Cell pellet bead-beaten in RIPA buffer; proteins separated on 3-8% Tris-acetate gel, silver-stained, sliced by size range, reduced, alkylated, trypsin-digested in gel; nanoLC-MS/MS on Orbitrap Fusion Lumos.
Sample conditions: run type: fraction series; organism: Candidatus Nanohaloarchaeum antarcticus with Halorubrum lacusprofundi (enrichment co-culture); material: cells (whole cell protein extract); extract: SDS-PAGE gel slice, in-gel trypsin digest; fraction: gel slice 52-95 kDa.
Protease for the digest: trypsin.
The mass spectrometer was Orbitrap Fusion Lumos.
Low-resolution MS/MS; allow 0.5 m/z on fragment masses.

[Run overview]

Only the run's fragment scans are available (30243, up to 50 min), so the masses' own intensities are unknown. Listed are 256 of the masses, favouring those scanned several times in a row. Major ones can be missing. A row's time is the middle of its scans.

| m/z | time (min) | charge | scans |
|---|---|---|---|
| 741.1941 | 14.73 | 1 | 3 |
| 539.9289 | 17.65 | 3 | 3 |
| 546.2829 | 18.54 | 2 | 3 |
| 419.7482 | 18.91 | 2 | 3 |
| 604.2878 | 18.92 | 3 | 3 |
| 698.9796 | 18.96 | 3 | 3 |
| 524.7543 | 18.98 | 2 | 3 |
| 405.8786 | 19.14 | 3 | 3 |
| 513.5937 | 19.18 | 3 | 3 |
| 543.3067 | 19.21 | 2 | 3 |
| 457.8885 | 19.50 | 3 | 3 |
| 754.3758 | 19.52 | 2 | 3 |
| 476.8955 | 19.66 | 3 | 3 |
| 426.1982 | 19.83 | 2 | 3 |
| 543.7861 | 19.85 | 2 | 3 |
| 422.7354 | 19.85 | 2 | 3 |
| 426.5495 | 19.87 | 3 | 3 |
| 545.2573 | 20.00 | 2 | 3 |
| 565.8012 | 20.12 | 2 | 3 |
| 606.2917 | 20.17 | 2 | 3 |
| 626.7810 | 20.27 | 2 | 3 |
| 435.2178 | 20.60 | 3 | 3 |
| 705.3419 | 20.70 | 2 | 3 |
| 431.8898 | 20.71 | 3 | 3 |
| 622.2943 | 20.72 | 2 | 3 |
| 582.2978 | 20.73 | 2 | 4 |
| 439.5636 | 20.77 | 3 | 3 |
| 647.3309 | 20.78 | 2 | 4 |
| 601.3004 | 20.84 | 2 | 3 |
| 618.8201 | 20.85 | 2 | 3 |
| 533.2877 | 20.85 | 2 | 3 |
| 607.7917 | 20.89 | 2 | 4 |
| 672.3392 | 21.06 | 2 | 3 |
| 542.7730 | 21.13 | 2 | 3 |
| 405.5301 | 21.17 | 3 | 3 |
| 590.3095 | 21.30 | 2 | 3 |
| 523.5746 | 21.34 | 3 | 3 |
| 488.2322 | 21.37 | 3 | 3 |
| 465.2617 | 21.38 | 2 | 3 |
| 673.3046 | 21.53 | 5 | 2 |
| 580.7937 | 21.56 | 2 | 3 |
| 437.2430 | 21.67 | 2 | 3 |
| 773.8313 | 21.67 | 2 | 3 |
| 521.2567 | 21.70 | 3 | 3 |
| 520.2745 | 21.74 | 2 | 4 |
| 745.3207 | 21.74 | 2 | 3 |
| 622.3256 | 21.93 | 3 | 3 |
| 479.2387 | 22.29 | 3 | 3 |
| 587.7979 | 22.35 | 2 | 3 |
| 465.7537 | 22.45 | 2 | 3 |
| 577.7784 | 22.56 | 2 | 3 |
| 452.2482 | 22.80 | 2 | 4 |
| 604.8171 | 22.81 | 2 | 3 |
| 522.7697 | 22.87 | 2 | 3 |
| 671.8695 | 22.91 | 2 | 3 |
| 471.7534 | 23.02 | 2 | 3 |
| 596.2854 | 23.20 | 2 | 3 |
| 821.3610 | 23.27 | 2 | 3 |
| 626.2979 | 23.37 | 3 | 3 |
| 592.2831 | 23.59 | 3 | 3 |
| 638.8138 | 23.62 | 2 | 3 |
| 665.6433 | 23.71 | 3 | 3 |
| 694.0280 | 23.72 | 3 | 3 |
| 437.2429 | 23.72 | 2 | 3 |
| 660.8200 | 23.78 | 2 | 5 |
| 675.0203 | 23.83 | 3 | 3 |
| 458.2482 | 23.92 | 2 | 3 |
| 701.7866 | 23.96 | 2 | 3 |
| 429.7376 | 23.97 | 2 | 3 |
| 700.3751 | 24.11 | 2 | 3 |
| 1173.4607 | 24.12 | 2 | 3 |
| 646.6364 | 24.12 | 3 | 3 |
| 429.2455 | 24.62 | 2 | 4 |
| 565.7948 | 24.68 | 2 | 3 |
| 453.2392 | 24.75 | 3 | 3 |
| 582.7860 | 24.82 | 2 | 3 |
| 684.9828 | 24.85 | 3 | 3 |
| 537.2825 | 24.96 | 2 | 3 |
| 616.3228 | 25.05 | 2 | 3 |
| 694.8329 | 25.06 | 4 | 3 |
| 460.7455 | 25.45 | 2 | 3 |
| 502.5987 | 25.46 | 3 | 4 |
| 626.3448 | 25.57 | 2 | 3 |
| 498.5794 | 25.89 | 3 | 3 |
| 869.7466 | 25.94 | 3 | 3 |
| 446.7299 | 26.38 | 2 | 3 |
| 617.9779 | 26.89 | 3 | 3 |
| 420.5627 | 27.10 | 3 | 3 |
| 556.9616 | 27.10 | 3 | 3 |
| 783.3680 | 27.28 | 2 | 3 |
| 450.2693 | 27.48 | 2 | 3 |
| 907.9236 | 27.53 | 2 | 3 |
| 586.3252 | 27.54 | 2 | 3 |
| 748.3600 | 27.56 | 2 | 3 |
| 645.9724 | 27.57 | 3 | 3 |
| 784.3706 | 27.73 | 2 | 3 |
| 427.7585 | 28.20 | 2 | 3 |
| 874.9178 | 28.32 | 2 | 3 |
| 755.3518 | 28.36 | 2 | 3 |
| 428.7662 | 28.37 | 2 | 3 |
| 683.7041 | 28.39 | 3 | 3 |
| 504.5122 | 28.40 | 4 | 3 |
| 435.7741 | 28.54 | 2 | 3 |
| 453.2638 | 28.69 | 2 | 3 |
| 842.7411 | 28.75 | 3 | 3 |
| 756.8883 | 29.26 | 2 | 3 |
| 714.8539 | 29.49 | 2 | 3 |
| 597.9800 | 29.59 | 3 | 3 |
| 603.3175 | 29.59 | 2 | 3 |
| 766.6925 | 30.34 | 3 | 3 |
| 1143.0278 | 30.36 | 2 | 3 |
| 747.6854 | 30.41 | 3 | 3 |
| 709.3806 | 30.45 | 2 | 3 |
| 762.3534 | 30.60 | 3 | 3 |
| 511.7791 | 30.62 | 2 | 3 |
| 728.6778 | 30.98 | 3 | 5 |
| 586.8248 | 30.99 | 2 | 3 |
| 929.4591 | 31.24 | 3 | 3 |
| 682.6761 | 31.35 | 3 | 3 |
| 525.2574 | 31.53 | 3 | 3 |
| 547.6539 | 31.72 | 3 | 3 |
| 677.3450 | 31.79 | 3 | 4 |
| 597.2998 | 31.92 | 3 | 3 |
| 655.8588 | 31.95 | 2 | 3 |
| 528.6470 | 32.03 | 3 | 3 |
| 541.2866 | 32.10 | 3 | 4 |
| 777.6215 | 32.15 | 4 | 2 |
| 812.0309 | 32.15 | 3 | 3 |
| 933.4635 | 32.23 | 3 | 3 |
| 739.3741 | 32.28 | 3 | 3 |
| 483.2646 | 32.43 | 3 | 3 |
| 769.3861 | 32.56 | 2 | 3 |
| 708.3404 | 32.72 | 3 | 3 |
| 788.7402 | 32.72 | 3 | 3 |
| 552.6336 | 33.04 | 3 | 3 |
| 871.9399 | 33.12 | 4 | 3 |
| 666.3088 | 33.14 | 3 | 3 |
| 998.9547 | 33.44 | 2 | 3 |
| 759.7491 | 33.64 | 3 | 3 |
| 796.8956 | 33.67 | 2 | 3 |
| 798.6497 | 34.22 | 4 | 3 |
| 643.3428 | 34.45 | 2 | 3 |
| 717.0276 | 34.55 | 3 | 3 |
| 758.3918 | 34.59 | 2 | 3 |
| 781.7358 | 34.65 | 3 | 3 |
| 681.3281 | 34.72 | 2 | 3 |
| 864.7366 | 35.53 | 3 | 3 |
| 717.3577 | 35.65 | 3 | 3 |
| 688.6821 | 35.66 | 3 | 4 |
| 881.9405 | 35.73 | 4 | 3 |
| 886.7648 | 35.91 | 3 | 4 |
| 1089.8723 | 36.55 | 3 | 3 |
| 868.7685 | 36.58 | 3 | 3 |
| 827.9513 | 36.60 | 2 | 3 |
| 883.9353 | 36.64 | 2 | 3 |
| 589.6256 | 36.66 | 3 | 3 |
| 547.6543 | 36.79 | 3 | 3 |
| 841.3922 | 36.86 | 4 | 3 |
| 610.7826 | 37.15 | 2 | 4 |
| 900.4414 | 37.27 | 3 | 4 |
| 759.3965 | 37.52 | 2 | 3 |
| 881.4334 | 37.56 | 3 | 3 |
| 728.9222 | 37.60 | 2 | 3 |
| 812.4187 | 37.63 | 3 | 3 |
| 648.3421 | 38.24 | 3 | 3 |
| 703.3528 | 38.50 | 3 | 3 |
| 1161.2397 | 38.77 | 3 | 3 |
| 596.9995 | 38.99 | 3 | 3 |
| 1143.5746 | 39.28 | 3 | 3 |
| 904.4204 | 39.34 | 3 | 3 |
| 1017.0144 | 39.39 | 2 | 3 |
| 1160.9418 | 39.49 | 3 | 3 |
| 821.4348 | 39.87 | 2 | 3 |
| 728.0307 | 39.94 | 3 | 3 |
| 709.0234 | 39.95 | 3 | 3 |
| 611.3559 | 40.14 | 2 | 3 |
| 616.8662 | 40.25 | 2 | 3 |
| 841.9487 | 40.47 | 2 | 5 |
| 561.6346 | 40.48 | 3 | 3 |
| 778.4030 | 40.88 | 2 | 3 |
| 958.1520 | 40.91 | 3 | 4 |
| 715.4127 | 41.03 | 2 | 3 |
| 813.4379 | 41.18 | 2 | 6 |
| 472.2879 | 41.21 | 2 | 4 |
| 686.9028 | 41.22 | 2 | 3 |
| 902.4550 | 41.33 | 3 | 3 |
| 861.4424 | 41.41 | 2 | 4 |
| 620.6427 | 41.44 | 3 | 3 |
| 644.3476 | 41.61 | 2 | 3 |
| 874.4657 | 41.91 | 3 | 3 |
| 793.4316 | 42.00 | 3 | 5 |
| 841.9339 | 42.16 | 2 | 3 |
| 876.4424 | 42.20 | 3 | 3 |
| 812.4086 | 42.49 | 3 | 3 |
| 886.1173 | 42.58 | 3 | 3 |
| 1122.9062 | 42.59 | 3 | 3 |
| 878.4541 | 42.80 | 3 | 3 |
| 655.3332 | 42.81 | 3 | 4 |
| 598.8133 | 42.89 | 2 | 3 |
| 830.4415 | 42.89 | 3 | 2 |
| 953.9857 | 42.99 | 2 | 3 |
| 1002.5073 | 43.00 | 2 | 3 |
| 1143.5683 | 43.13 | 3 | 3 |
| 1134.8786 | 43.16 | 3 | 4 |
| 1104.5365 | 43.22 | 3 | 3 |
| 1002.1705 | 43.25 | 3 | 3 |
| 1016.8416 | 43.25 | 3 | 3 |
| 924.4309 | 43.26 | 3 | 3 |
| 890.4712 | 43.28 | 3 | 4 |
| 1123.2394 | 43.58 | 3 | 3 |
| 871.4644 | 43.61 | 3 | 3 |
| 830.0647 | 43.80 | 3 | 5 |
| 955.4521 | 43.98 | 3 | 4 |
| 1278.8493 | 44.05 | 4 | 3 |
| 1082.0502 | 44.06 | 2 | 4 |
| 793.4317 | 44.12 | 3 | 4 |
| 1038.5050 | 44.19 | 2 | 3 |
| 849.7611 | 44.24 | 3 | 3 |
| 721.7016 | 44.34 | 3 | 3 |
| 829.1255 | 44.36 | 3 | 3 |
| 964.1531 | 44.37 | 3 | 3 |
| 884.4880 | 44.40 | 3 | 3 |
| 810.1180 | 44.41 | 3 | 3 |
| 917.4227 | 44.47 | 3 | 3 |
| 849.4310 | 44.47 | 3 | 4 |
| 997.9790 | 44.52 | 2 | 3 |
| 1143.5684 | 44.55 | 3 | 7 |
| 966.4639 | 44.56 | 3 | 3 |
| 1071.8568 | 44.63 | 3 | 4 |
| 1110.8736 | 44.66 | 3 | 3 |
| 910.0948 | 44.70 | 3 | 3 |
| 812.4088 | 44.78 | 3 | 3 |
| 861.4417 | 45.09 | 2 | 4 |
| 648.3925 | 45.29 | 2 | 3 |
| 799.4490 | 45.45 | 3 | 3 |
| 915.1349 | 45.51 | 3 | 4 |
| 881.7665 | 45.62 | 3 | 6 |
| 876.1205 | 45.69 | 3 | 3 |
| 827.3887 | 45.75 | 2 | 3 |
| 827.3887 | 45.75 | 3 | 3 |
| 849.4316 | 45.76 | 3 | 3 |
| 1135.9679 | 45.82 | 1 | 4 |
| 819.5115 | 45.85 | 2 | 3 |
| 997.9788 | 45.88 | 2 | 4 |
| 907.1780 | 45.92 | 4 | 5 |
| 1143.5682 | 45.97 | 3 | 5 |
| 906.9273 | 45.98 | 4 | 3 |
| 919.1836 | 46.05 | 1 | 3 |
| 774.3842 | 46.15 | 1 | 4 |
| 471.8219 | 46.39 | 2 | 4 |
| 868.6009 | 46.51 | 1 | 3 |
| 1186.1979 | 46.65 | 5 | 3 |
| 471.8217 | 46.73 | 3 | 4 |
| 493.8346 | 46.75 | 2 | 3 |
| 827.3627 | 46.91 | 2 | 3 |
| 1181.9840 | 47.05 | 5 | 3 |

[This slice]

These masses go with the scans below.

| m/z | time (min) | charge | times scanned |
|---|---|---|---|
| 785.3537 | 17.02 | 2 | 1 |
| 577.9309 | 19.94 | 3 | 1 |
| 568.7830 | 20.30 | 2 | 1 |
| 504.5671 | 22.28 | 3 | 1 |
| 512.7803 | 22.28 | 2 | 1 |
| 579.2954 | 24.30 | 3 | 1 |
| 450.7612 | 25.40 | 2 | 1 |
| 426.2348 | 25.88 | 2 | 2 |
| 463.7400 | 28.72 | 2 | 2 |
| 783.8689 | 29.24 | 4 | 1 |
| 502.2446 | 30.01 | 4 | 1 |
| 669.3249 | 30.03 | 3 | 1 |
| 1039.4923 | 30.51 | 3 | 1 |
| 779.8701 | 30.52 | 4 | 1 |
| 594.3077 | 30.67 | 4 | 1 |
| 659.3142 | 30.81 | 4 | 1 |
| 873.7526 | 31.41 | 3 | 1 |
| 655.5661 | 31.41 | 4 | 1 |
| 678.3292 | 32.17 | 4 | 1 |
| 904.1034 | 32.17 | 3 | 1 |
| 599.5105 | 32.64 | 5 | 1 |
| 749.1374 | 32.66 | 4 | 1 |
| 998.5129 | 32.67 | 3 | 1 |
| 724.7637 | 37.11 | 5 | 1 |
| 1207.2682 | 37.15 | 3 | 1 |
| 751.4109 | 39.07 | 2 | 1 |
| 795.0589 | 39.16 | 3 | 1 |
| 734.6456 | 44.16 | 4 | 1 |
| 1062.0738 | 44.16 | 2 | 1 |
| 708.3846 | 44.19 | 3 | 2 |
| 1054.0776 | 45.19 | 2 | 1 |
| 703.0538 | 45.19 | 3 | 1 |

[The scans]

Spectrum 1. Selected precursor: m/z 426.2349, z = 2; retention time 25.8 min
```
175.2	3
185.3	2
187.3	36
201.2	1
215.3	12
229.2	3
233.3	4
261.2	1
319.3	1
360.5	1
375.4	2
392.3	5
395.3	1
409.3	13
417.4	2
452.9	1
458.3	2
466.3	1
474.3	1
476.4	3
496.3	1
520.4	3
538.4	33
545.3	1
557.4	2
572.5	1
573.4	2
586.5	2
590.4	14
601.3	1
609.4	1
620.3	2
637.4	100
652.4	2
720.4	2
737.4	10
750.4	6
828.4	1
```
Ion assignments: 175.2 y1, 409.3 y3, 538.4 y4, 637.4 y5, 750.4 y6, 215.3 b2, 229.2 y2-17, 392.3 y3-17, 520.4 y4-18, 620.3 y5-17, 187.3 a2, 417.4 precursor-18^2
Peptide: TLVEYAR (confidence 90%)

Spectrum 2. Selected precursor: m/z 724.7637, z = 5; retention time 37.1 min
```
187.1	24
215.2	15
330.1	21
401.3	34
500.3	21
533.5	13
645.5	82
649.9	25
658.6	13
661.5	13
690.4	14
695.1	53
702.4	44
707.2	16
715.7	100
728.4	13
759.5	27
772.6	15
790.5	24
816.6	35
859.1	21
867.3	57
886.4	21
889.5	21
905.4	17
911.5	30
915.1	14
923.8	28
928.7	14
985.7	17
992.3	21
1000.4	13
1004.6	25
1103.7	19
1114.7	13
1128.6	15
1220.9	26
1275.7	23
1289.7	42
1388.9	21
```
Ion assignments: 661.5 y5, 790.5 y6, 1004.6 y8, 1103.7 y9, 1289.7 y11, 645.5 y11^2, 1388.9 y12, 695.1 y12^2, 759.5 y13^2, 816.6 y14^2, 867.3 y15^2, 923.8 y16^2, 1114.7 y19^2, 1220.9 y21^2, 911.5 y24^3, 992.3 y26^3, 215.2 b2, 330.1 b3, 401.3 b4, 500.3 b5, 772.6 y6-18, 187.1 a2, 889.5 b8 or y7
Peptide: DVDAVFLEPGHPDWPVITNEVGEVDVEETKKR (confidence 99%)

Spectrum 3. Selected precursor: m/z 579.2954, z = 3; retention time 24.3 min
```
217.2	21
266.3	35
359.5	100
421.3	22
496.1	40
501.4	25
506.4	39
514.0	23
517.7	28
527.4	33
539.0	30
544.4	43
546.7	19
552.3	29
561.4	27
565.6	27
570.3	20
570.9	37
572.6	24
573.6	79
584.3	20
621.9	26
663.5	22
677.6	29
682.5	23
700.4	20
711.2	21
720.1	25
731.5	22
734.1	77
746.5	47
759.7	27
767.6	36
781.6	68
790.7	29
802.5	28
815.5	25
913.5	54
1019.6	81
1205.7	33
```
Ion assignments: 266.3 y4^2, 359.5 y6^2, 496.1 y9^2, 677.6 y12^2, 734.1 y13^2, 746.5 b6, 1019.6 b9, 1205.7 b11, 781.6 b14^2, 700.4 y6-17, 501.4 b9-18^2, 815.5 b7-18 or y7-17, 573.6 precursor-18^3
Peptide: IRIYAESADADRAER (confidence 95%)

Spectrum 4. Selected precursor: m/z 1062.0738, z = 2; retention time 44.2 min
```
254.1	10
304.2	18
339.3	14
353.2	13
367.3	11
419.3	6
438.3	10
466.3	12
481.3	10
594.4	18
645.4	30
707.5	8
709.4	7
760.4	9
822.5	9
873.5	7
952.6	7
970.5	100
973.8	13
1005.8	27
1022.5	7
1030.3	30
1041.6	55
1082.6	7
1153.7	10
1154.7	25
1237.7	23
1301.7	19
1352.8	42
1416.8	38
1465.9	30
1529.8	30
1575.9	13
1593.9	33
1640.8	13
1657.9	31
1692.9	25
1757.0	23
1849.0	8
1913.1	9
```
Ion assignments: 304.2 y2, 419.3 y3, 645.4 y5, 760.4 y6, 873.5 y7, 970.5 y8, 1041.6 y9, 1154.7 y10, 1301.7 y11, 1416.8 y12, 1529.8 y13, 1657.9 y14, 1757.0 y15, 1913.1 y17, 1005.8 y18^2, 367.3 b4, 466.3 b5, 594.4 b6, 707.5 b7, 822.5 b8, 1082.6 b10, 1153.7 b11, 1640.8 y14-17, 339.3 a4, 438.3 a5
Peptide: LPGVVQLDM[+15.9949]LAPLDLLDER (confidence 99%)

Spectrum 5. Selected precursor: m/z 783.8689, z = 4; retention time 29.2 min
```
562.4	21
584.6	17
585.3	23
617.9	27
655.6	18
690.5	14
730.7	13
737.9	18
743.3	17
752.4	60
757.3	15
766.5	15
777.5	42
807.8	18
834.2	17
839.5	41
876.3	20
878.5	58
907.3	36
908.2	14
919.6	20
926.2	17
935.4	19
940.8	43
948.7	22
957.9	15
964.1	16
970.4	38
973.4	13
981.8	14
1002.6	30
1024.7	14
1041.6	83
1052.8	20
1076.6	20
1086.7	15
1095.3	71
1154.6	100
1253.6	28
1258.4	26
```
Ion assignments: 562.4 y5, 690.5 y6, 777.5 y7, 878.5 y8, 1154.6 y10, 1253.6 y11, 1095.3 y19^2, 730.7 y19^3, 1258.4 y22^2, 839.5 y22^3, 907.3 y24^3, 1002.6 y27^3, 752.4 b21^3, 940.8 b18^2 or y25^3, 1041.6 y9 or b11
Peptide: AGPSTGM[+15.9949]PTKPEQSDLEHVLYTSQGDSQR (confidence 99%)

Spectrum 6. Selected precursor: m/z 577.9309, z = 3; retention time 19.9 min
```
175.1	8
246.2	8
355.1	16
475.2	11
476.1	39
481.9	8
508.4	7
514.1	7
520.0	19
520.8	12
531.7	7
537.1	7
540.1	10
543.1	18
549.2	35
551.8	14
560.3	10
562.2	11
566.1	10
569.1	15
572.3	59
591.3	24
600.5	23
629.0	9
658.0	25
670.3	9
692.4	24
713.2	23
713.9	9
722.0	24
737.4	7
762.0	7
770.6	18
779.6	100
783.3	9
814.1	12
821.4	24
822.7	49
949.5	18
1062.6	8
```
Ion assignments: 246.2 y2, 476.1 y4, 591.3 y5, 692.4 y6, 821.4 y7, 949.5 y8, 475.2 y8^2, 1062.6 y9, 531.7 y9^2, 355.1 y9^3, 600.5 y10^2, 658.0 y11^2, 722.0 y12^2, 481.9 y12^3, 822.7 y14^2, 549.2 y14^3, 670.3 b6, 783.3 b7, 629.0 b11^2, 814.1 y14-18^2, 175.1 b2 or y1, 520.0 y13^3 or b14^3, 770.6 b14-18^2 or y13-18^2, 779.6 y13^2 or b14^2, 572.3 precursor-18^3
Peptide: SSDQDHLKETDTEAR (confidence 99%)

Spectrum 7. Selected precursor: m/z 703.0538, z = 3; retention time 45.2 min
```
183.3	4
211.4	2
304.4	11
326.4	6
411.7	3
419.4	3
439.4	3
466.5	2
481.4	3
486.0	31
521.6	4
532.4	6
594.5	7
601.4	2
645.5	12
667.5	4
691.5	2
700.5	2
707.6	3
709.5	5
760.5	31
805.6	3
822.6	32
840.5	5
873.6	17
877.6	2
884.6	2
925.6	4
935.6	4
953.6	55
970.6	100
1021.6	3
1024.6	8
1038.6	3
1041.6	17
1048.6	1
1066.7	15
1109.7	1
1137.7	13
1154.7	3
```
Compared with scan 4, the neutral mass is about 15.99 Da lighter. The peaks in common include that scan's y2, y3, y5, y6, y7, y8, y9 and y10. Moved by the same mass: scan 4's b10 to 1066.7, b11 to 1137.7.
Ion assignments: 304.4 y2, 419.4 y3, 532.4 y4, 645.5 y5, 760.5 y6, 873.6 y7, 970.6 y8, 486.0 y8^2, 1041.6 y9, 521.6 y9^2, 1154.7 y10, 211.4 b2, 466.5 b5, 594.5 b6, 707.6 b7, 822.6 b8, 953.6 b9, 1066.7 b10, 1137.7 b11, 1024.6 y9-17, 805.6 b8-17, 935.6 b9-18, 183.3 a2
Peptide: LPGVVQLDMLAPLDLLDER (confidence 99%)

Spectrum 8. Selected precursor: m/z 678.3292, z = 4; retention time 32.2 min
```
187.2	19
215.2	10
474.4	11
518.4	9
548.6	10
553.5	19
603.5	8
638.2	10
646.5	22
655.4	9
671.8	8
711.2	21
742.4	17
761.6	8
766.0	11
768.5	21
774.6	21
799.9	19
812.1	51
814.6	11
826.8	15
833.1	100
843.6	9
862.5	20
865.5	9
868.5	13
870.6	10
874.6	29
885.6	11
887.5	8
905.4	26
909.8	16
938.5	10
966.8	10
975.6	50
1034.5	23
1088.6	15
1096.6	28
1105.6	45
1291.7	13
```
Ion assignments: 518.4 y4, 655.4 y5, 742.4 y6, 905.4 y7, 1034.5 y8, 1105.6 y9, 553.5 y9^2, 1291.7 y11, 711.2 y12^2, 474.4 y12^3, 768.5 y13^2, 812.1 y14^2, 868.5 y15^2, 799.9 y21^3, 833.1 y22^3, 870.6 y23^3, 215.2 b2, 862.5 b8, 975.6 b9, 1088.6 b10, 887.5 y7-18, 187.2 a2
Peptide: TLVYRGDGLLSDESVAEYSHDVER (confidence 99%)

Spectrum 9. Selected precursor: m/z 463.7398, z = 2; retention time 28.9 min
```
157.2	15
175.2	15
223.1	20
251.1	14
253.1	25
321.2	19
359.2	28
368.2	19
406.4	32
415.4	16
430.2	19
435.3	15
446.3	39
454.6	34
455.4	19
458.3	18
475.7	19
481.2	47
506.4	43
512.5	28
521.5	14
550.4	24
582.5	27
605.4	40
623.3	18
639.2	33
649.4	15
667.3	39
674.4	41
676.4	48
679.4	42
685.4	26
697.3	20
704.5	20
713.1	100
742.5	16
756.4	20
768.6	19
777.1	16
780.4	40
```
Ion assignments: 446.3 y3, 674.4 y5, 406.4 y6^2, 253.1 b2, 368.2 b3, 481.2 b4, 667.3 b5, 780.4 b6, 649.4 b5-18, 454.6 precursor-18^2
Peptide: DHDLWIK (confidence 90%)

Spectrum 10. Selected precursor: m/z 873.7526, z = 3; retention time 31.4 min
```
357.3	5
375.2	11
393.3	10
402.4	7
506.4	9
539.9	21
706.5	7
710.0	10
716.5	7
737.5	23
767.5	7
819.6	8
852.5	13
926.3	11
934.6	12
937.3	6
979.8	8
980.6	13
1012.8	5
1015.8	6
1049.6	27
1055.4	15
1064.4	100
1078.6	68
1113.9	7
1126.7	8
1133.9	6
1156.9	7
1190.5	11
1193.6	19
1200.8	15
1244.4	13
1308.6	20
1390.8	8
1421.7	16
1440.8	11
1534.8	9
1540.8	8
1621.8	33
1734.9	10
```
Ion assignments: 402.4 y3, 737.5 y6, 852.5 y7, 1078.6 y9, 539.9 y9^2, 1193.6 y10, 1308.6 y11, 1421.7 y12, 1534.8 y13, 1621.8 y14, 1734.9 y15, 1015.8 y18^2, 1064.4 y19^2, 710.0 y19^3, 1113.9 y20^2, 1200.8 y22^2, 1244.4 y23^2, 393.3 b4, 1540.8 b15, 819.6 b16^2, 375.2 b4-18
Peptide: MSSSVPASHISLLDDPEDGYDKVR isolated at M+1 (confidence 99%)

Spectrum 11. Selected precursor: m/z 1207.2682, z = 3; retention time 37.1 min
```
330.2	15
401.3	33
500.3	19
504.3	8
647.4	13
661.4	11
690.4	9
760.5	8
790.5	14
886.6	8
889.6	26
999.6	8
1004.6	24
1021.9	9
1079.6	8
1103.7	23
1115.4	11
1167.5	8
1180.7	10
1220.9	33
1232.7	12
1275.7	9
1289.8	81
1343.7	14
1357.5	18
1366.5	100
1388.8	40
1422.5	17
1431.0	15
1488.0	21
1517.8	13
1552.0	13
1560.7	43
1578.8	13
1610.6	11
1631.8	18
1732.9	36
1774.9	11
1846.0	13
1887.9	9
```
The same neutral mass as scan 2, in a different charge state and at about the same time. Recurring here: that scan's b5, y5, y6, y8, y9, y11, y12 and y21^2.
Ion assignments: 661.4 y5, 790.5 y6, 889.6 y7, 1004.6 y8, 1103.7 y9, 1232.7 y10, 1289.8 y11, 1388.8 y12, 1517.8 y13, 1631.8 y14, 1732.9 y15, 1846.0 y16, 1021.9 y18^2, 1220.9 y21^2, 1431.0 y25^2, 1560.7 y27^2, 1610.6 y28^2, 330.2 b3, 401.3 b4, 500.3 b5, 647.4 b6, 760.5 b7, 1180.7 b11, 1578.8 b14, 1774.9 b16, 1887.9 b17, 1552.0 y27-18^2, 1357.5 y24-18^2 or b25-18^2, 1366.5 y24^2 or b25^2
Peptide: DVDAVFLEPGHPDWPVITNEVGEVDVEETKKR (confidence 99%)

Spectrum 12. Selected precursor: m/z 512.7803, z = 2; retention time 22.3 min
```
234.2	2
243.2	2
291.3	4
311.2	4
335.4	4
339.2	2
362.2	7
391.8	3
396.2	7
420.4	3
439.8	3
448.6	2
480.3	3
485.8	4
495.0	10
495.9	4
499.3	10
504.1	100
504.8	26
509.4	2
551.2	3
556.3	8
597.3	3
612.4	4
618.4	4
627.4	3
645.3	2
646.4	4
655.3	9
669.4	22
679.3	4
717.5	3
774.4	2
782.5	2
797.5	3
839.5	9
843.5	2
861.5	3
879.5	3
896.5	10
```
Ion assignments: 234.2 y2, 291.3 y3, 362.2 y4, 499.3 y5, 612.4 y6, 669.4 y7, 782.5 y8, 391.8 y8^2, 839.5 y9, 420.4 y9^2, 896.5 y10, 243.2 b3, 879.5 y10-17, 339.2 b4-17, 396.2 b5-17, 645.3 b7-18, 646.4 b7-17, 774.4 b9-17, 861.5 b10-17, 504.1 precursor-18^2
Peptide: QGGLGLHAGSK (confidence 99%)

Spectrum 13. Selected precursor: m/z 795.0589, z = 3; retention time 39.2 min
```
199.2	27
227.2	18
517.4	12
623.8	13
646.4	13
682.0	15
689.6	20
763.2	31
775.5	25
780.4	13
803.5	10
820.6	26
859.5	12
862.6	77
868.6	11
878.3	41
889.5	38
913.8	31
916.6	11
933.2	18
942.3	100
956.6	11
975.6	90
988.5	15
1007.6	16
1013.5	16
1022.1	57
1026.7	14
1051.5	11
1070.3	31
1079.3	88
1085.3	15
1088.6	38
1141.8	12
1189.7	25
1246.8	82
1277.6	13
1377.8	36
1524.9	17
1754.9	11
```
Ion assignments: 517.4 y4, 646.4 y5, 775.5 y6, 862.6 y7, 975.6 y8, 1088.6 y9, 1189.7 y10, 1246.8 y11, 623.8 y11^2, 1377.8 y12, 689.6 y12^2, 1524.9 y13, 763.2 y13^2, 820.6 y14^2, 1754.9 y15, 878.3 y15^2, 913.8 y16^2, 942.3 y17^2, 1022.1 y18^2, 682.0 y18^3, 1079.3 y19^2, 227.2 b2, 859.5 b8, 933.2 y17-18^2, 988.5 b9-18, 1277.6 b12-18, 199.2 a2
Peptide: LLNC[+57.0215]GADDFMGTILSEEITKR (confidence 99%)

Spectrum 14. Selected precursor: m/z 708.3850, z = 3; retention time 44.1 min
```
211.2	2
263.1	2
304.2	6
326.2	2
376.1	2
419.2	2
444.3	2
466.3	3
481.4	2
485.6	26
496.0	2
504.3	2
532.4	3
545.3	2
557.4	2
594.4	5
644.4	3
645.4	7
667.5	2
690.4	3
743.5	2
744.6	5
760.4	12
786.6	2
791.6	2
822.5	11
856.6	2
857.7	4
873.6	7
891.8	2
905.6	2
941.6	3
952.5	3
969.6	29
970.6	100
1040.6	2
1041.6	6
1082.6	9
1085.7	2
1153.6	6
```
Same neutral mass as scan 4, at another charge and at about the same time. The peaks in common include scan 4's b11, y2, y3, y5, y6, y7, y8 and y9.
Ion assignments: 304.2 y2, 419.2 y3, 532.4 y4, 645.4 y5, 760.4 y6, 873.6 y7, 970.6 y8, 1041.6 y9, 211.2 b2, 466.3 b5, 594.4 b6, 822.5 b8, 969.6 b9, 485.6 b9^2, 1082.6 b10, 1153.6 b11, 743.5 y6-17, 690.4 b7-17
Peptide: LPGVVQLDM[+15.9949]LAPLDLLDER (confidence 99%)

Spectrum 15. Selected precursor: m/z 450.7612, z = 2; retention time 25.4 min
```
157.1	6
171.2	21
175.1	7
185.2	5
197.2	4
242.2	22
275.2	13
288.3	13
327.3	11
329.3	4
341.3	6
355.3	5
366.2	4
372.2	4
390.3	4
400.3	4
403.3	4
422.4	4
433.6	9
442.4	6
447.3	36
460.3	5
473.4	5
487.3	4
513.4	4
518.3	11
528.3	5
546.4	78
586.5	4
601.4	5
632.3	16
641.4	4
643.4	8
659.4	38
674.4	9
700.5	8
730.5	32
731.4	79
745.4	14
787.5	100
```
Ion assignments: 275.2 y3, 390.3 y4, 447.3 y5, 546.4 y6, 659.4 y7, 730.5 y8, 787.5 y9, 171.2 b2, 242.2 b3, 355.3 b4, 372.2 y4-18, 528.3 y6-18, 641.4 y7-18, 327.3 a4
Peptide: LGAIVGDGAK (confidence 99%)

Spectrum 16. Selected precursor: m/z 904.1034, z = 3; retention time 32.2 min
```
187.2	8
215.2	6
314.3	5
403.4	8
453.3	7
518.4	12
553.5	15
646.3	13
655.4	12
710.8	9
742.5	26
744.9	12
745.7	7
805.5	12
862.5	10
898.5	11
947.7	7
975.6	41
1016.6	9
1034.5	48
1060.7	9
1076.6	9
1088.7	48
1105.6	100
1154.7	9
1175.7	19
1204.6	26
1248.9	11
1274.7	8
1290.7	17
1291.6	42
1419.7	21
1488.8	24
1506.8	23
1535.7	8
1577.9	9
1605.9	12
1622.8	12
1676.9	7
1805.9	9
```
The same neutral mass as scan 8, at another charge and at about the same time. Recurring here: scan 8's b10, y4, y5, y6, y8, y9, y9^2 and y11.
Ion assignments: 518.4 y4, 655.4 y5, 742.5 y6, 453.3 y7^2, 1034.5 y8, 1105.6 y9, 553.5 y9^2, 1204.6 y10, 1291.6 y11, 1535.7 y13, 1622.8 y14, 1248.9 y22^2, 215.2 b2, 314.3 b3, 805.5 b7, 862.5 b8, 975.6 b9, 1088.7 b10, 1175.7 b11, 1290.7 b12, 1419.7 b13, 1506.8 b14, 1605.9 b15, 1676.9 b16, 1805.9 b17, 1154.7 b21^2, 1016.6 y8-18, 1274.7 y11-17, 1488.8 b14-18, 744.9 b14-18^2, 187.2 a2, 947.7 a9, 1060.7 a10, 1577.9 a15, 403.4 y3 or b7^2, 646.3 b12^2 or y11^2, 710.8 b13^2 or y12^2, 898.5 precursor-18^3
Peptide: TLVYRGDGLLSDESVAEYSHDVER (confidence 99%)

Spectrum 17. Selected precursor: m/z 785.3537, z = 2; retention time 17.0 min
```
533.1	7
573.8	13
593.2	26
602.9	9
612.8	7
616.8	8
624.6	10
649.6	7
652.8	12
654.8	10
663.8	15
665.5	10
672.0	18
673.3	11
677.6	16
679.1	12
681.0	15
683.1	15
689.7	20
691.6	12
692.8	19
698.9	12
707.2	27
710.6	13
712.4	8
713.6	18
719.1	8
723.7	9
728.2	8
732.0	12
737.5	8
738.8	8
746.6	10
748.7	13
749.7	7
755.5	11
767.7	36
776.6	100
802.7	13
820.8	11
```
Ion assignments: 776.6 precursor-18^2
Peptide: REHEEAARDEDGR (confidence 30%)

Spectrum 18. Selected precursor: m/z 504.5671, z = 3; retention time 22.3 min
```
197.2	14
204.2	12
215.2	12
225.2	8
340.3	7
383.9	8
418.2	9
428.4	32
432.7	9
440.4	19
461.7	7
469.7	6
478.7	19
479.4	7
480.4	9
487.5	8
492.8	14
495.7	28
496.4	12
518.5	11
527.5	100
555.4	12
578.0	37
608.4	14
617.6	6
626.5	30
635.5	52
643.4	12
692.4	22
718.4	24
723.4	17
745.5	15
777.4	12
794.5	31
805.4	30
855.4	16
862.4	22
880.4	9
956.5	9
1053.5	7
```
Ion assignments: 440.4 y3, 555.4 y4, 718.4 y5, 855.4 y6, 428.4 y6^2, 956.5 y7, 478.7 y7^2, 1053.5 y8, 527.5 y8^2, 578.0 y9^2, 635.5 y10^2, 461.7 y11^3, 794.5 b7, 469.7 y7-18^2, 518.5 y8-18^2, 626.5 y10-18^2, 225.2 b2-18, 340.3 b3-18, 215.2 a2
Peptide: ELDTPTHYDQHR (confidence 99%)

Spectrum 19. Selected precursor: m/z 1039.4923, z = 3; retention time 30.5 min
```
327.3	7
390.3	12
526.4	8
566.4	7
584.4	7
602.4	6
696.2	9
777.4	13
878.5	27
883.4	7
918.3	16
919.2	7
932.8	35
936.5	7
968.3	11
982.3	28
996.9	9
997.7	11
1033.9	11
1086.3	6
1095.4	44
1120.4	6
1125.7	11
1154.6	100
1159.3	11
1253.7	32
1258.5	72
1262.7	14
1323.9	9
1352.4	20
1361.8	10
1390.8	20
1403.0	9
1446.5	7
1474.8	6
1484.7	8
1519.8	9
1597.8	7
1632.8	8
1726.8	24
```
Compared with scan 5, this peptide measures about 15.99 Da lighter. Recurring here: scan 5's y7, y8, y11, y19^2 and y22^2. Shifted by that mass, divided by the ion's charge: scan 5's y27^3 to 996.9.
Ion assignments: 390.3 y3, 777.4 y7, 878.5 y8, 1253.7 y11, 1390.8 y12, 696.2 y12^2, 1519.8 y13, 1632.8 y14, 918.3 y16^2, 1095.4 y19^2, 1159.3 y20^2, 1258.5 y22^2, 1323.9 y23^2, 1352.4 y24^2, 1403.0 y25^2, 1446.5 y26^2, 996.9 y27^3, 602.4 b7, 1484.7 b15, 1597.8 b16, 1726.8 b17, 932.8 b18^2, 1120.4 b21^2, 584.4 b7-18, 997.7 a11, 982.3 y17^2 or b19^2, 1154.6 y10 or b12, 1033.9 precursor-18^3
Peptide: AGPSTGMPTKPEQSDLEHVLYTSQGDSQR (confidence 99%)

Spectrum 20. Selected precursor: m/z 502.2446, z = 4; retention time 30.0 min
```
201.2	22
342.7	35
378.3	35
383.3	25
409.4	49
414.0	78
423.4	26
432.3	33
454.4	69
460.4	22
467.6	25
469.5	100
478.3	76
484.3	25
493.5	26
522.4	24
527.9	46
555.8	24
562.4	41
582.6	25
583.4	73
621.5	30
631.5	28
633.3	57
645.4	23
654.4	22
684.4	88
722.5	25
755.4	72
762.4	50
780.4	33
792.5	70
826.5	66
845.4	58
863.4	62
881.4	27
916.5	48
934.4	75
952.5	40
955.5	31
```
Ion assignments: 383.3 y3, 454.4 y4, 583.4 y5, 684.4 y6, 342.7 y6^2, 755.4 y7, 378.3 y7^2, 826.5 y8, 414.0 y8^2, 955.5 y9, 478.3 y9^2, 527.9 y10^2, 201.2 b2, 780.4 b7, 881.4 b8, 952.5 b9, 916.5 b18^2, 633.3 b6-18, 762.4 b7-18, 863.4 b8-18
Peptide: EALHEAETAVEAATEAHAR (confidence 99%)

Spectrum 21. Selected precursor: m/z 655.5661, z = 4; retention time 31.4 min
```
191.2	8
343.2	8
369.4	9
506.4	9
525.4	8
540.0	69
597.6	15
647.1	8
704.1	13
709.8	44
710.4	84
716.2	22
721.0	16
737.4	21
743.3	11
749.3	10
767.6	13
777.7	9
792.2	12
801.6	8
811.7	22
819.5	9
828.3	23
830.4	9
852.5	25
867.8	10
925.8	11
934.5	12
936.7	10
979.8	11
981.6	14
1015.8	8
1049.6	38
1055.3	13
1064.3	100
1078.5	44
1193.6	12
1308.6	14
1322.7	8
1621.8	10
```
Ion assignments: 737.4 y6, 369.4 y6^2, 852.5 y7, 981.6 y8, 1078.5 y9, 540.0 y9^2, 1193.6 y10, 597.6 y10^2, 1308.6 y11, 1621.8 y14, 811.7 y14^2, 867.8 y15^2, 936.7 y16^2, 979.8 y17^2, 1015.8 y18^2, 1064.3 y19^2, 709.8 y19^3, 819.5 b16^2, 647.1 b13-18^2, 191.2 a2
Peptide: MSSSVPASHISLLDDPEDGYDKVR isolated at M+1 (confidence 99%)

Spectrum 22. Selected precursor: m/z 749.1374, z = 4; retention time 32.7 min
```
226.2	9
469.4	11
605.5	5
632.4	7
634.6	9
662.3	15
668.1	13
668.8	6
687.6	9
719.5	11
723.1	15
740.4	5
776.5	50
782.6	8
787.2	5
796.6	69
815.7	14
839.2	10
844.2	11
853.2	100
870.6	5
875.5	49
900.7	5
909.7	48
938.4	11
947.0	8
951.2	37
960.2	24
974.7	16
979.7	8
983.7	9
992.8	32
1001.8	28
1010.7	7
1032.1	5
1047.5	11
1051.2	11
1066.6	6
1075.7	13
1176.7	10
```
Ion assignments: 469.4 y4, 632.4 y5, 719.5 y6, 776.5 y7, 875.5 y8, 974.7 y9, 1075.7 y10, 1176.7 y11, 1047.5 b8, 687.6 b11^2, 723.1 b12^2, 796.6 b13^2, 853.2 b14^2, 909.7 b15^2, 960.2 b16^2, 1010.7 b17^2, 740.4 b19^3, 226.2 y2-18, 844.2 b14-18^2, 900.7 b15-18^2, 951.2 b16-18^2, 1001.8 b17-18^2, 1051.2 b18-18^2
Peptide: EQFRPHDHPNDAFLLTTVVGSYPKPK (confidence 99%)

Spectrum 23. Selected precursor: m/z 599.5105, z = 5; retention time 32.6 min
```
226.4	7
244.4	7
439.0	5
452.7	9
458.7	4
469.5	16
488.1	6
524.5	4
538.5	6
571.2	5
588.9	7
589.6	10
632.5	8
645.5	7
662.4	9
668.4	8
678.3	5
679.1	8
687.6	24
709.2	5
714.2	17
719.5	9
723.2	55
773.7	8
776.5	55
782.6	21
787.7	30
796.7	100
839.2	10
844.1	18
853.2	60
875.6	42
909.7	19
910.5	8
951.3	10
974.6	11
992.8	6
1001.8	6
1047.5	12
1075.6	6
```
The same neutral mass as scan 22, in a different charge state and at about the same time. The peaks in common include that scan's b15^2, y4, y5, y6, y7, y8, y9 and y10.
Ion assignments: 244.4 y2, 469.5 y4, 632.5 y5, 719.5 y6, 776.5 y7, 875.6 y8, 974.6 y9, 488.1 y9^2, 1075.6 y10, 538.5 y10^2, 588.9 y11^2, 645.5 y12^2, 1047.5 b8, 524.5 b8^2, 687.6 b11^2, 723.2 b12^2, 796.7 b13^2, 853.2 b14^2, 909.7 b15^2, 787.7 b13-18^2, 844.1 b14-18^2, 951.3 b16-18^2, 1001.8 b17-18^2
Peptide: EQFRPHDHPNDAFLLTTVVGSYPKPK (confidence 99%)

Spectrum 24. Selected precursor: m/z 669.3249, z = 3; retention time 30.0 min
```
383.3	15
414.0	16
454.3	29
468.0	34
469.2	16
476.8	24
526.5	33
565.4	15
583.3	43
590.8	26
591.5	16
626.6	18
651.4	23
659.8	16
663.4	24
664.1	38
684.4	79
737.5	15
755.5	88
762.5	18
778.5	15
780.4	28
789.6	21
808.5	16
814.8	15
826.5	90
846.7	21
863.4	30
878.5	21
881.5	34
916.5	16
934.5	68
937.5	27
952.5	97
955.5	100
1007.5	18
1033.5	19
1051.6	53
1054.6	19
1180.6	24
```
The same neutral mass as scan 20, in a different charge state and at about the same time. Shared peaks include that scan's y3, y4, y5, y6, y7, y8, y8^2 and y9.
Ion assignments: 383.3 y3, 454.3 y4, 583.3 y5, 684.4 y6, 755.5 y7, 826.5 y8, 414.0 y8^2, 955.5 y9, 1054.6 y10, 778.5 y15^2, 651.4 b6, 780.4 b7, 881.5 b8, 952.5 b9, 476.8 b9^2, 1051.6 b10, 526.5 b10^2, 1180.6 b11, 590.8 b11^2, 916.5 b18^2, 808.5 y8-18, 937.5 y9-18, 762.5 b7-18, 863.4 b8-18, 934.5 b9-18, 468.0 b9-18^2, 1033.5 b10-18, 565.4 y5-18 or y16^3, 626.6 b12^2 or y18^3, 663.4 precursor-18^3
Peptide: EALHEAETAVEAATEAHAR (confidence 99%)

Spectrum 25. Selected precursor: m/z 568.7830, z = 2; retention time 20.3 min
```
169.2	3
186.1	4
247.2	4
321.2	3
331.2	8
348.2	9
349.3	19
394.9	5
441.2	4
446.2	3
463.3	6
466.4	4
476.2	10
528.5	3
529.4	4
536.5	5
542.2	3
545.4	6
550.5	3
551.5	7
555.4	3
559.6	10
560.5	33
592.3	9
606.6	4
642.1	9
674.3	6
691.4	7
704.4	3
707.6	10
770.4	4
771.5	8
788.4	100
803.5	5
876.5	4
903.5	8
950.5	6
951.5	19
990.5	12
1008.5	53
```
Ion assignments: 348.2 y3, 463.3 y4, 592.3 y5, 691.4 y6, 788.4 y7, 394.9 y7^2, 951.5 y8, 476.2 y8^2, 1008.5 y9, 186.1 b2, 349.3 b3, 545.4 b5, 903.5 b8, 990.5 b9, 770.4 y7-18, 169.2 b2-17, 528.5 b5-17, 321.2 a3, 331.2 b3-18 or y3-17, 771.5 b7-18 or y7-17, 559.6 precursor-18^2
Peptide: KGYPVEDNSK (confidence 99%)

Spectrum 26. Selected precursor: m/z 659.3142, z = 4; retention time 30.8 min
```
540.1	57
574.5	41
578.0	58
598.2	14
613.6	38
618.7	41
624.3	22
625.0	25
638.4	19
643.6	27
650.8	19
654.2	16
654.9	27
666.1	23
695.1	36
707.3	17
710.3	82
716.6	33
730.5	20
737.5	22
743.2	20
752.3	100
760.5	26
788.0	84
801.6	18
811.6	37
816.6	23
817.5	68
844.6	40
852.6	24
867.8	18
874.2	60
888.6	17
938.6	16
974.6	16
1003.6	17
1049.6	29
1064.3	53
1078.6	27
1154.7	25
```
Ion assignments: 737.5 y6, 852.6 y7, 1078.6 y9, 540.1 y9^2, 811.6 y14^2, 867.8 y15^2, 625.0 y16^3, 1064.3 y19^2, 788.0 b22^3
Peptide: M[+15.9949]SSSVPASHISLLDDPEDGYDKVR (confidence 90%)

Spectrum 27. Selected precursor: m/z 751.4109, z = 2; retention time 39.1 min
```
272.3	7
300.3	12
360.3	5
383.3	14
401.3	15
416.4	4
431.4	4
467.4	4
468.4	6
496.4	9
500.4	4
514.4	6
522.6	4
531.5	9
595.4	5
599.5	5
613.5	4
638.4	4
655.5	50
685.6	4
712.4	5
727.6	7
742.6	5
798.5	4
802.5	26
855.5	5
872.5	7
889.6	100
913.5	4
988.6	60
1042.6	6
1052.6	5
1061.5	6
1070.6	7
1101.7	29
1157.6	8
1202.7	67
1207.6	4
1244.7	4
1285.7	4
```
Ion assignments: 416.4 y4, 655.5 y7, 802.5 y8, 889.6 y9, 988.6 y10, 1101.7 y11, 1202.7 y12, 300.3 b2, 401.3 b3, 514.4 b4, 613.5 b5, 638.4 y7-17, 872.5 y9-17, 383.3 b3-18, 496.4 b4-18, 595.4 b5-18, 272.3 a2, 742.6 precursor-18^2
Peptide: LWTLVSFPAAGPSR (confidence 98%)

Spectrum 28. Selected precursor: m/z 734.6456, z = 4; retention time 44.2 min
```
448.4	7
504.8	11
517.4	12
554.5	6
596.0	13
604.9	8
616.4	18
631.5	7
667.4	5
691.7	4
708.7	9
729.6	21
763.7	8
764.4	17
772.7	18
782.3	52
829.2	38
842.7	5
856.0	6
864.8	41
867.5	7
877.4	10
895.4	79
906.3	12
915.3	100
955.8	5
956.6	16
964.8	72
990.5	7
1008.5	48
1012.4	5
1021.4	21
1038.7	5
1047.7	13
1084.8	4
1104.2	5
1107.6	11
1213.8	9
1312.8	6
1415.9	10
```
Ion assignments: 517.4 y5, 616.4 y6, 729.6 y7, 842.7 y8, 956.6 y9, 1084.8 y10, 1213.8 y11, 1415.9 y13, 708.7 y13^2, 772.7 y14^2, 829.2 y15^2, 864.8 y16^2, 915.3 y17^2, 964.8 y18^2, 1021.4 y19^2, 667.4 b6, 782.3 b7, 895.4 b8, 448.4 b8^2, 1008.5 b9, 504.8 b9^2, 1107.6 b10, 554.5 b10^2, 604.9 b11^2, 1047.7 b19^2, 1104.2 b20^2, 763.7 y14-18^2, 955.8 y18-18^2, 764.4 b7-18, 877.4 b8-18, 596.0 b11-18^2, 1038.7 b19-18^2
Peptide: EHVDDADILVTALQSDEKNLLVSVLAK (confidence 99%)

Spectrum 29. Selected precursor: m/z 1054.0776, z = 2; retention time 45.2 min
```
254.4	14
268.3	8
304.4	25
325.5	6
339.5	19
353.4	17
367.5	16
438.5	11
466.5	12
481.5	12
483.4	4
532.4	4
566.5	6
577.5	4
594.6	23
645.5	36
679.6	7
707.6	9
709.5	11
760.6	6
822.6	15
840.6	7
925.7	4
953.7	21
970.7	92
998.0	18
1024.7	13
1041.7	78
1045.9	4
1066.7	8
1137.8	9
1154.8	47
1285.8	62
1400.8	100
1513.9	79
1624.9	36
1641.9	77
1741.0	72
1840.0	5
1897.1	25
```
The same neutral mass as scan 7, in a different charge state and at about the same time. Shared peaks include scan 7's b11, y2, y4, y5, y6, y8, y9 and y10.
Ion assignments: 304.4 y2, 532.4 y4, 645.5 y5, 760.6 y6, 970.7 y8, 1041.7 y9, 1154.8 y10, 1285.8 y11, 1400.8 y12, 1513.9 y13, 1641.9 y14, 1741.0 y15, 1840.0 y16, 1897.1 y17, 998.0 y18^2, 268.3 b3, 367.5 b4, 466.5 b5, 594.6 b6, 707.6 b7, 822.6 b8, 953.7 b9, 1066.7 b10, 1137.8 b11, 1024.7 y9-17, 1624.9 y14-17, 577.5 b6-17, 339.5 a4, 438.5 a5, 566.5 a6, 679.6 a7, 925.7 a9
Peptide: LPGVVQLDMLAPLDLLDER (confidence 99%)

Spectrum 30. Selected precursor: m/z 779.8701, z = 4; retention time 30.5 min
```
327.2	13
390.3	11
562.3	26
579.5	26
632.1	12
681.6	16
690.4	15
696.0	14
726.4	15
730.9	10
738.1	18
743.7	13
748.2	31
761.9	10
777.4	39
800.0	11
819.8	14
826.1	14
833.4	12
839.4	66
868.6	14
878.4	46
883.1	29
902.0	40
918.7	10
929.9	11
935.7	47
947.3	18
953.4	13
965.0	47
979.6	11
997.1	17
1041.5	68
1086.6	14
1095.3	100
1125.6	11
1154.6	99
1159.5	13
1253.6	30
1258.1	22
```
The same neutral mass as scan 19, at another charge and at about the same time. The peaks in common include that scan's y7, y8, y11, y12^2, y19^2, y20^2, y22^2 and y27^3.
Ion assignments: 390.3 y3, 562.3 y5, 690.4 y6, 777.4 y7, 878.4 y8, 1041.5 y9, 1253.6 y11, 696.0 y12^2, 1095.3 y19^2, 1159.5 y20^2, 1258.1 y22^2, 839.4 y22^3, 883.1 y23^3, 902.0 y24^3, 935.7 y25^3, 997.1 y27^3, 1154.6 y10 or b12
Peptide: AGPSTGMPTKPEQSDLEHVLYTSQGDSQR (confidence 99%)

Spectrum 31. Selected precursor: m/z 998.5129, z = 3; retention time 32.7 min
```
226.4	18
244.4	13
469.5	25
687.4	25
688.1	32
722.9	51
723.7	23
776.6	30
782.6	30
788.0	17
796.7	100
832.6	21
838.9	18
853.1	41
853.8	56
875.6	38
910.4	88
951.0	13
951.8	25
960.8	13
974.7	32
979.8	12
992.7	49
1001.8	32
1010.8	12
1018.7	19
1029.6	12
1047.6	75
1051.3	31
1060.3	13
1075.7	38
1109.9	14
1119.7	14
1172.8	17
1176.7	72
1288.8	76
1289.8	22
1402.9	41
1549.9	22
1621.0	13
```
Same neutral mass as scan 23, at another charge and at about the same time. Recurring here: scan 23's b13^2, b14^2, y2, y4, y7, y8, y9 and y10.
Ion assignments: 244.4 y2, 469.5 y4, 776.6 y7, 875.6 y8, 974.7 y9, 1075.7 y10, 1176.7 y11, 1402.9 y13, 1549.9 y14, 1621.0 y15, 910.4 b7, 1047.6 b8, 687.4 b11^2, 722.9 b12^2, 796.7 b13^2, 853.1 b14^2, 1010.8 b17^2, 1060.3 b18^2, 1109.9 b19^2, 226.4 y2-18, 1029.6 b8-18, 951.0 b16-18^2, 1001.8 b17-18^2, 1051.3 b18-18^2, 1172.8 b21-18^2, 992.7 precursor-18^3
Peptide: EQFRPHDHPNDAFLLTTVVGSYPKPK (confidence 99%)

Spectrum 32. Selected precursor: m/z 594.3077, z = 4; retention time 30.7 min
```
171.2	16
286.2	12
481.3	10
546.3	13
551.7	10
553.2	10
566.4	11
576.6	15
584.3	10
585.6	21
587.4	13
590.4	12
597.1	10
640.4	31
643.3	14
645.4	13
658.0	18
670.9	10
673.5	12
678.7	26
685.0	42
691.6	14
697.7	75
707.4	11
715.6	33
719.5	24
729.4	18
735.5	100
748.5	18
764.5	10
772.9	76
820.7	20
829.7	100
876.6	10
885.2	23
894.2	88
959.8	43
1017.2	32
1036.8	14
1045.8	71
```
Ion assignments: 658.0 y11^2, 715.6 y12^2, 772.9 y13^2, 829.7 y14^2, 894.2 y15^2, 959.8 y16^2, 640.4 y16^3, 1017.2 y17^2, 678.7 y17^3, 1045.8 y18^2, 697.7 y18^3, 735.5 y19^3, 171.2 b2, 587.4 b6, 820.7 y14-18^2, 885.2 y15-18^2, 1036.8 y18-18^2
Peptide: AVLGDMELDDTLNKRQEINAK isolated at M+1 (confidence 99%)

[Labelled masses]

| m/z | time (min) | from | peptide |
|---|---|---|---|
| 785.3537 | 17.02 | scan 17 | REHEEAARDEDGR (only a guess) |
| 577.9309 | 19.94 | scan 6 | SSDQDHLKETDTEAR |
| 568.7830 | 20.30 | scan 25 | KGYPVEDNSK |
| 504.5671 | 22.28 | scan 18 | ELDTPTHYDQHR |
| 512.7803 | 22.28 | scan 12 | QGGLGLHAGSK |
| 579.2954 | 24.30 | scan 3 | IRIYAESADADRAER |
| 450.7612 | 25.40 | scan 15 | LGAIVGDGAK |
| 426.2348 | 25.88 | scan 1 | TLVEYAR |
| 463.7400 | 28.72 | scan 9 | DHDLWIK |
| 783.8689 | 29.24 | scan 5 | AGPSTGM[+15.9949]PTKPEQSDLEHVLYTSQGDSQR |
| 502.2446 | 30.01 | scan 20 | EALHEAETAVEAATEAHAR |
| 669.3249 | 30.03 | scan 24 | EALHEAETAVEAATEAHAR |
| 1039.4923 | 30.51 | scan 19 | AGPSTGMPTKPEQSDLEHVLYTSQGDSQR |
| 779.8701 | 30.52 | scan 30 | AGPSTGMPTKPEQSDLEHVLYTSQGDSQR |
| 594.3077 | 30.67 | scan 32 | AVLGDMELDDTLNKRQEINAK isolated at M+1 |
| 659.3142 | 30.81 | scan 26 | M[+15.9949]SSSVPASHISLLDDPEDGYDKVR |
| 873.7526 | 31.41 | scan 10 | MSSSVPASHISLLDDPEDGYDKVR isolated at M+1 |
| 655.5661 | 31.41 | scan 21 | MSSSVPASHISLLDDPEDGYDKVR isolated at M+1 |
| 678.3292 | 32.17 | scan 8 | TLVYRGDGLLSDESVAEYSHDVER |
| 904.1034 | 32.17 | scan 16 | TLVYRGDGLLSDESVAEYSHDVER |
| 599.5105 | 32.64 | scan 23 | EQFRPHDHPNDAFLLTTVVGSYPKPK |
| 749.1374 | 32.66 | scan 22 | EQFRPHDHPNDAFLLTTVVGSYPKPK |
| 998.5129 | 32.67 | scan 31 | EQFRPHDHPNDAFLLTTVVGSYPKPK |
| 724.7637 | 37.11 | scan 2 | DVDAVFLEPGHPDWPVITNEVGEVDVEETKKR |
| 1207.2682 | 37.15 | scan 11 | DVDAVFLEPGHPDWPVITNEVGEVDVEETKKR |
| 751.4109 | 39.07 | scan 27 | LWTLVSFPAAGPSR |
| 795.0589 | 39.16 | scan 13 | LLNC[+57.0215]GADDFMGTILSEEITKR |
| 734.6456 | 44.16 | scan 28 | EHVDDADILVTALQSDEKNLLVSVLAK |
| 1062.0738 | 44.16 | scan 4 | LPGVVQLDM[+15.9949]LAPLDLLDER |
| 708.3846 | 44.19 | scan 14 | LPGVVQLDM[+15.9949]LAPLDLLDER |
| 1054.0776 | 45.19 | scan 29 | LPGVVQLDMLAPLDLLDER |
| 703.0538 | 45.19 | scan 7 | LPGVVQLDMLAPLDLLDER |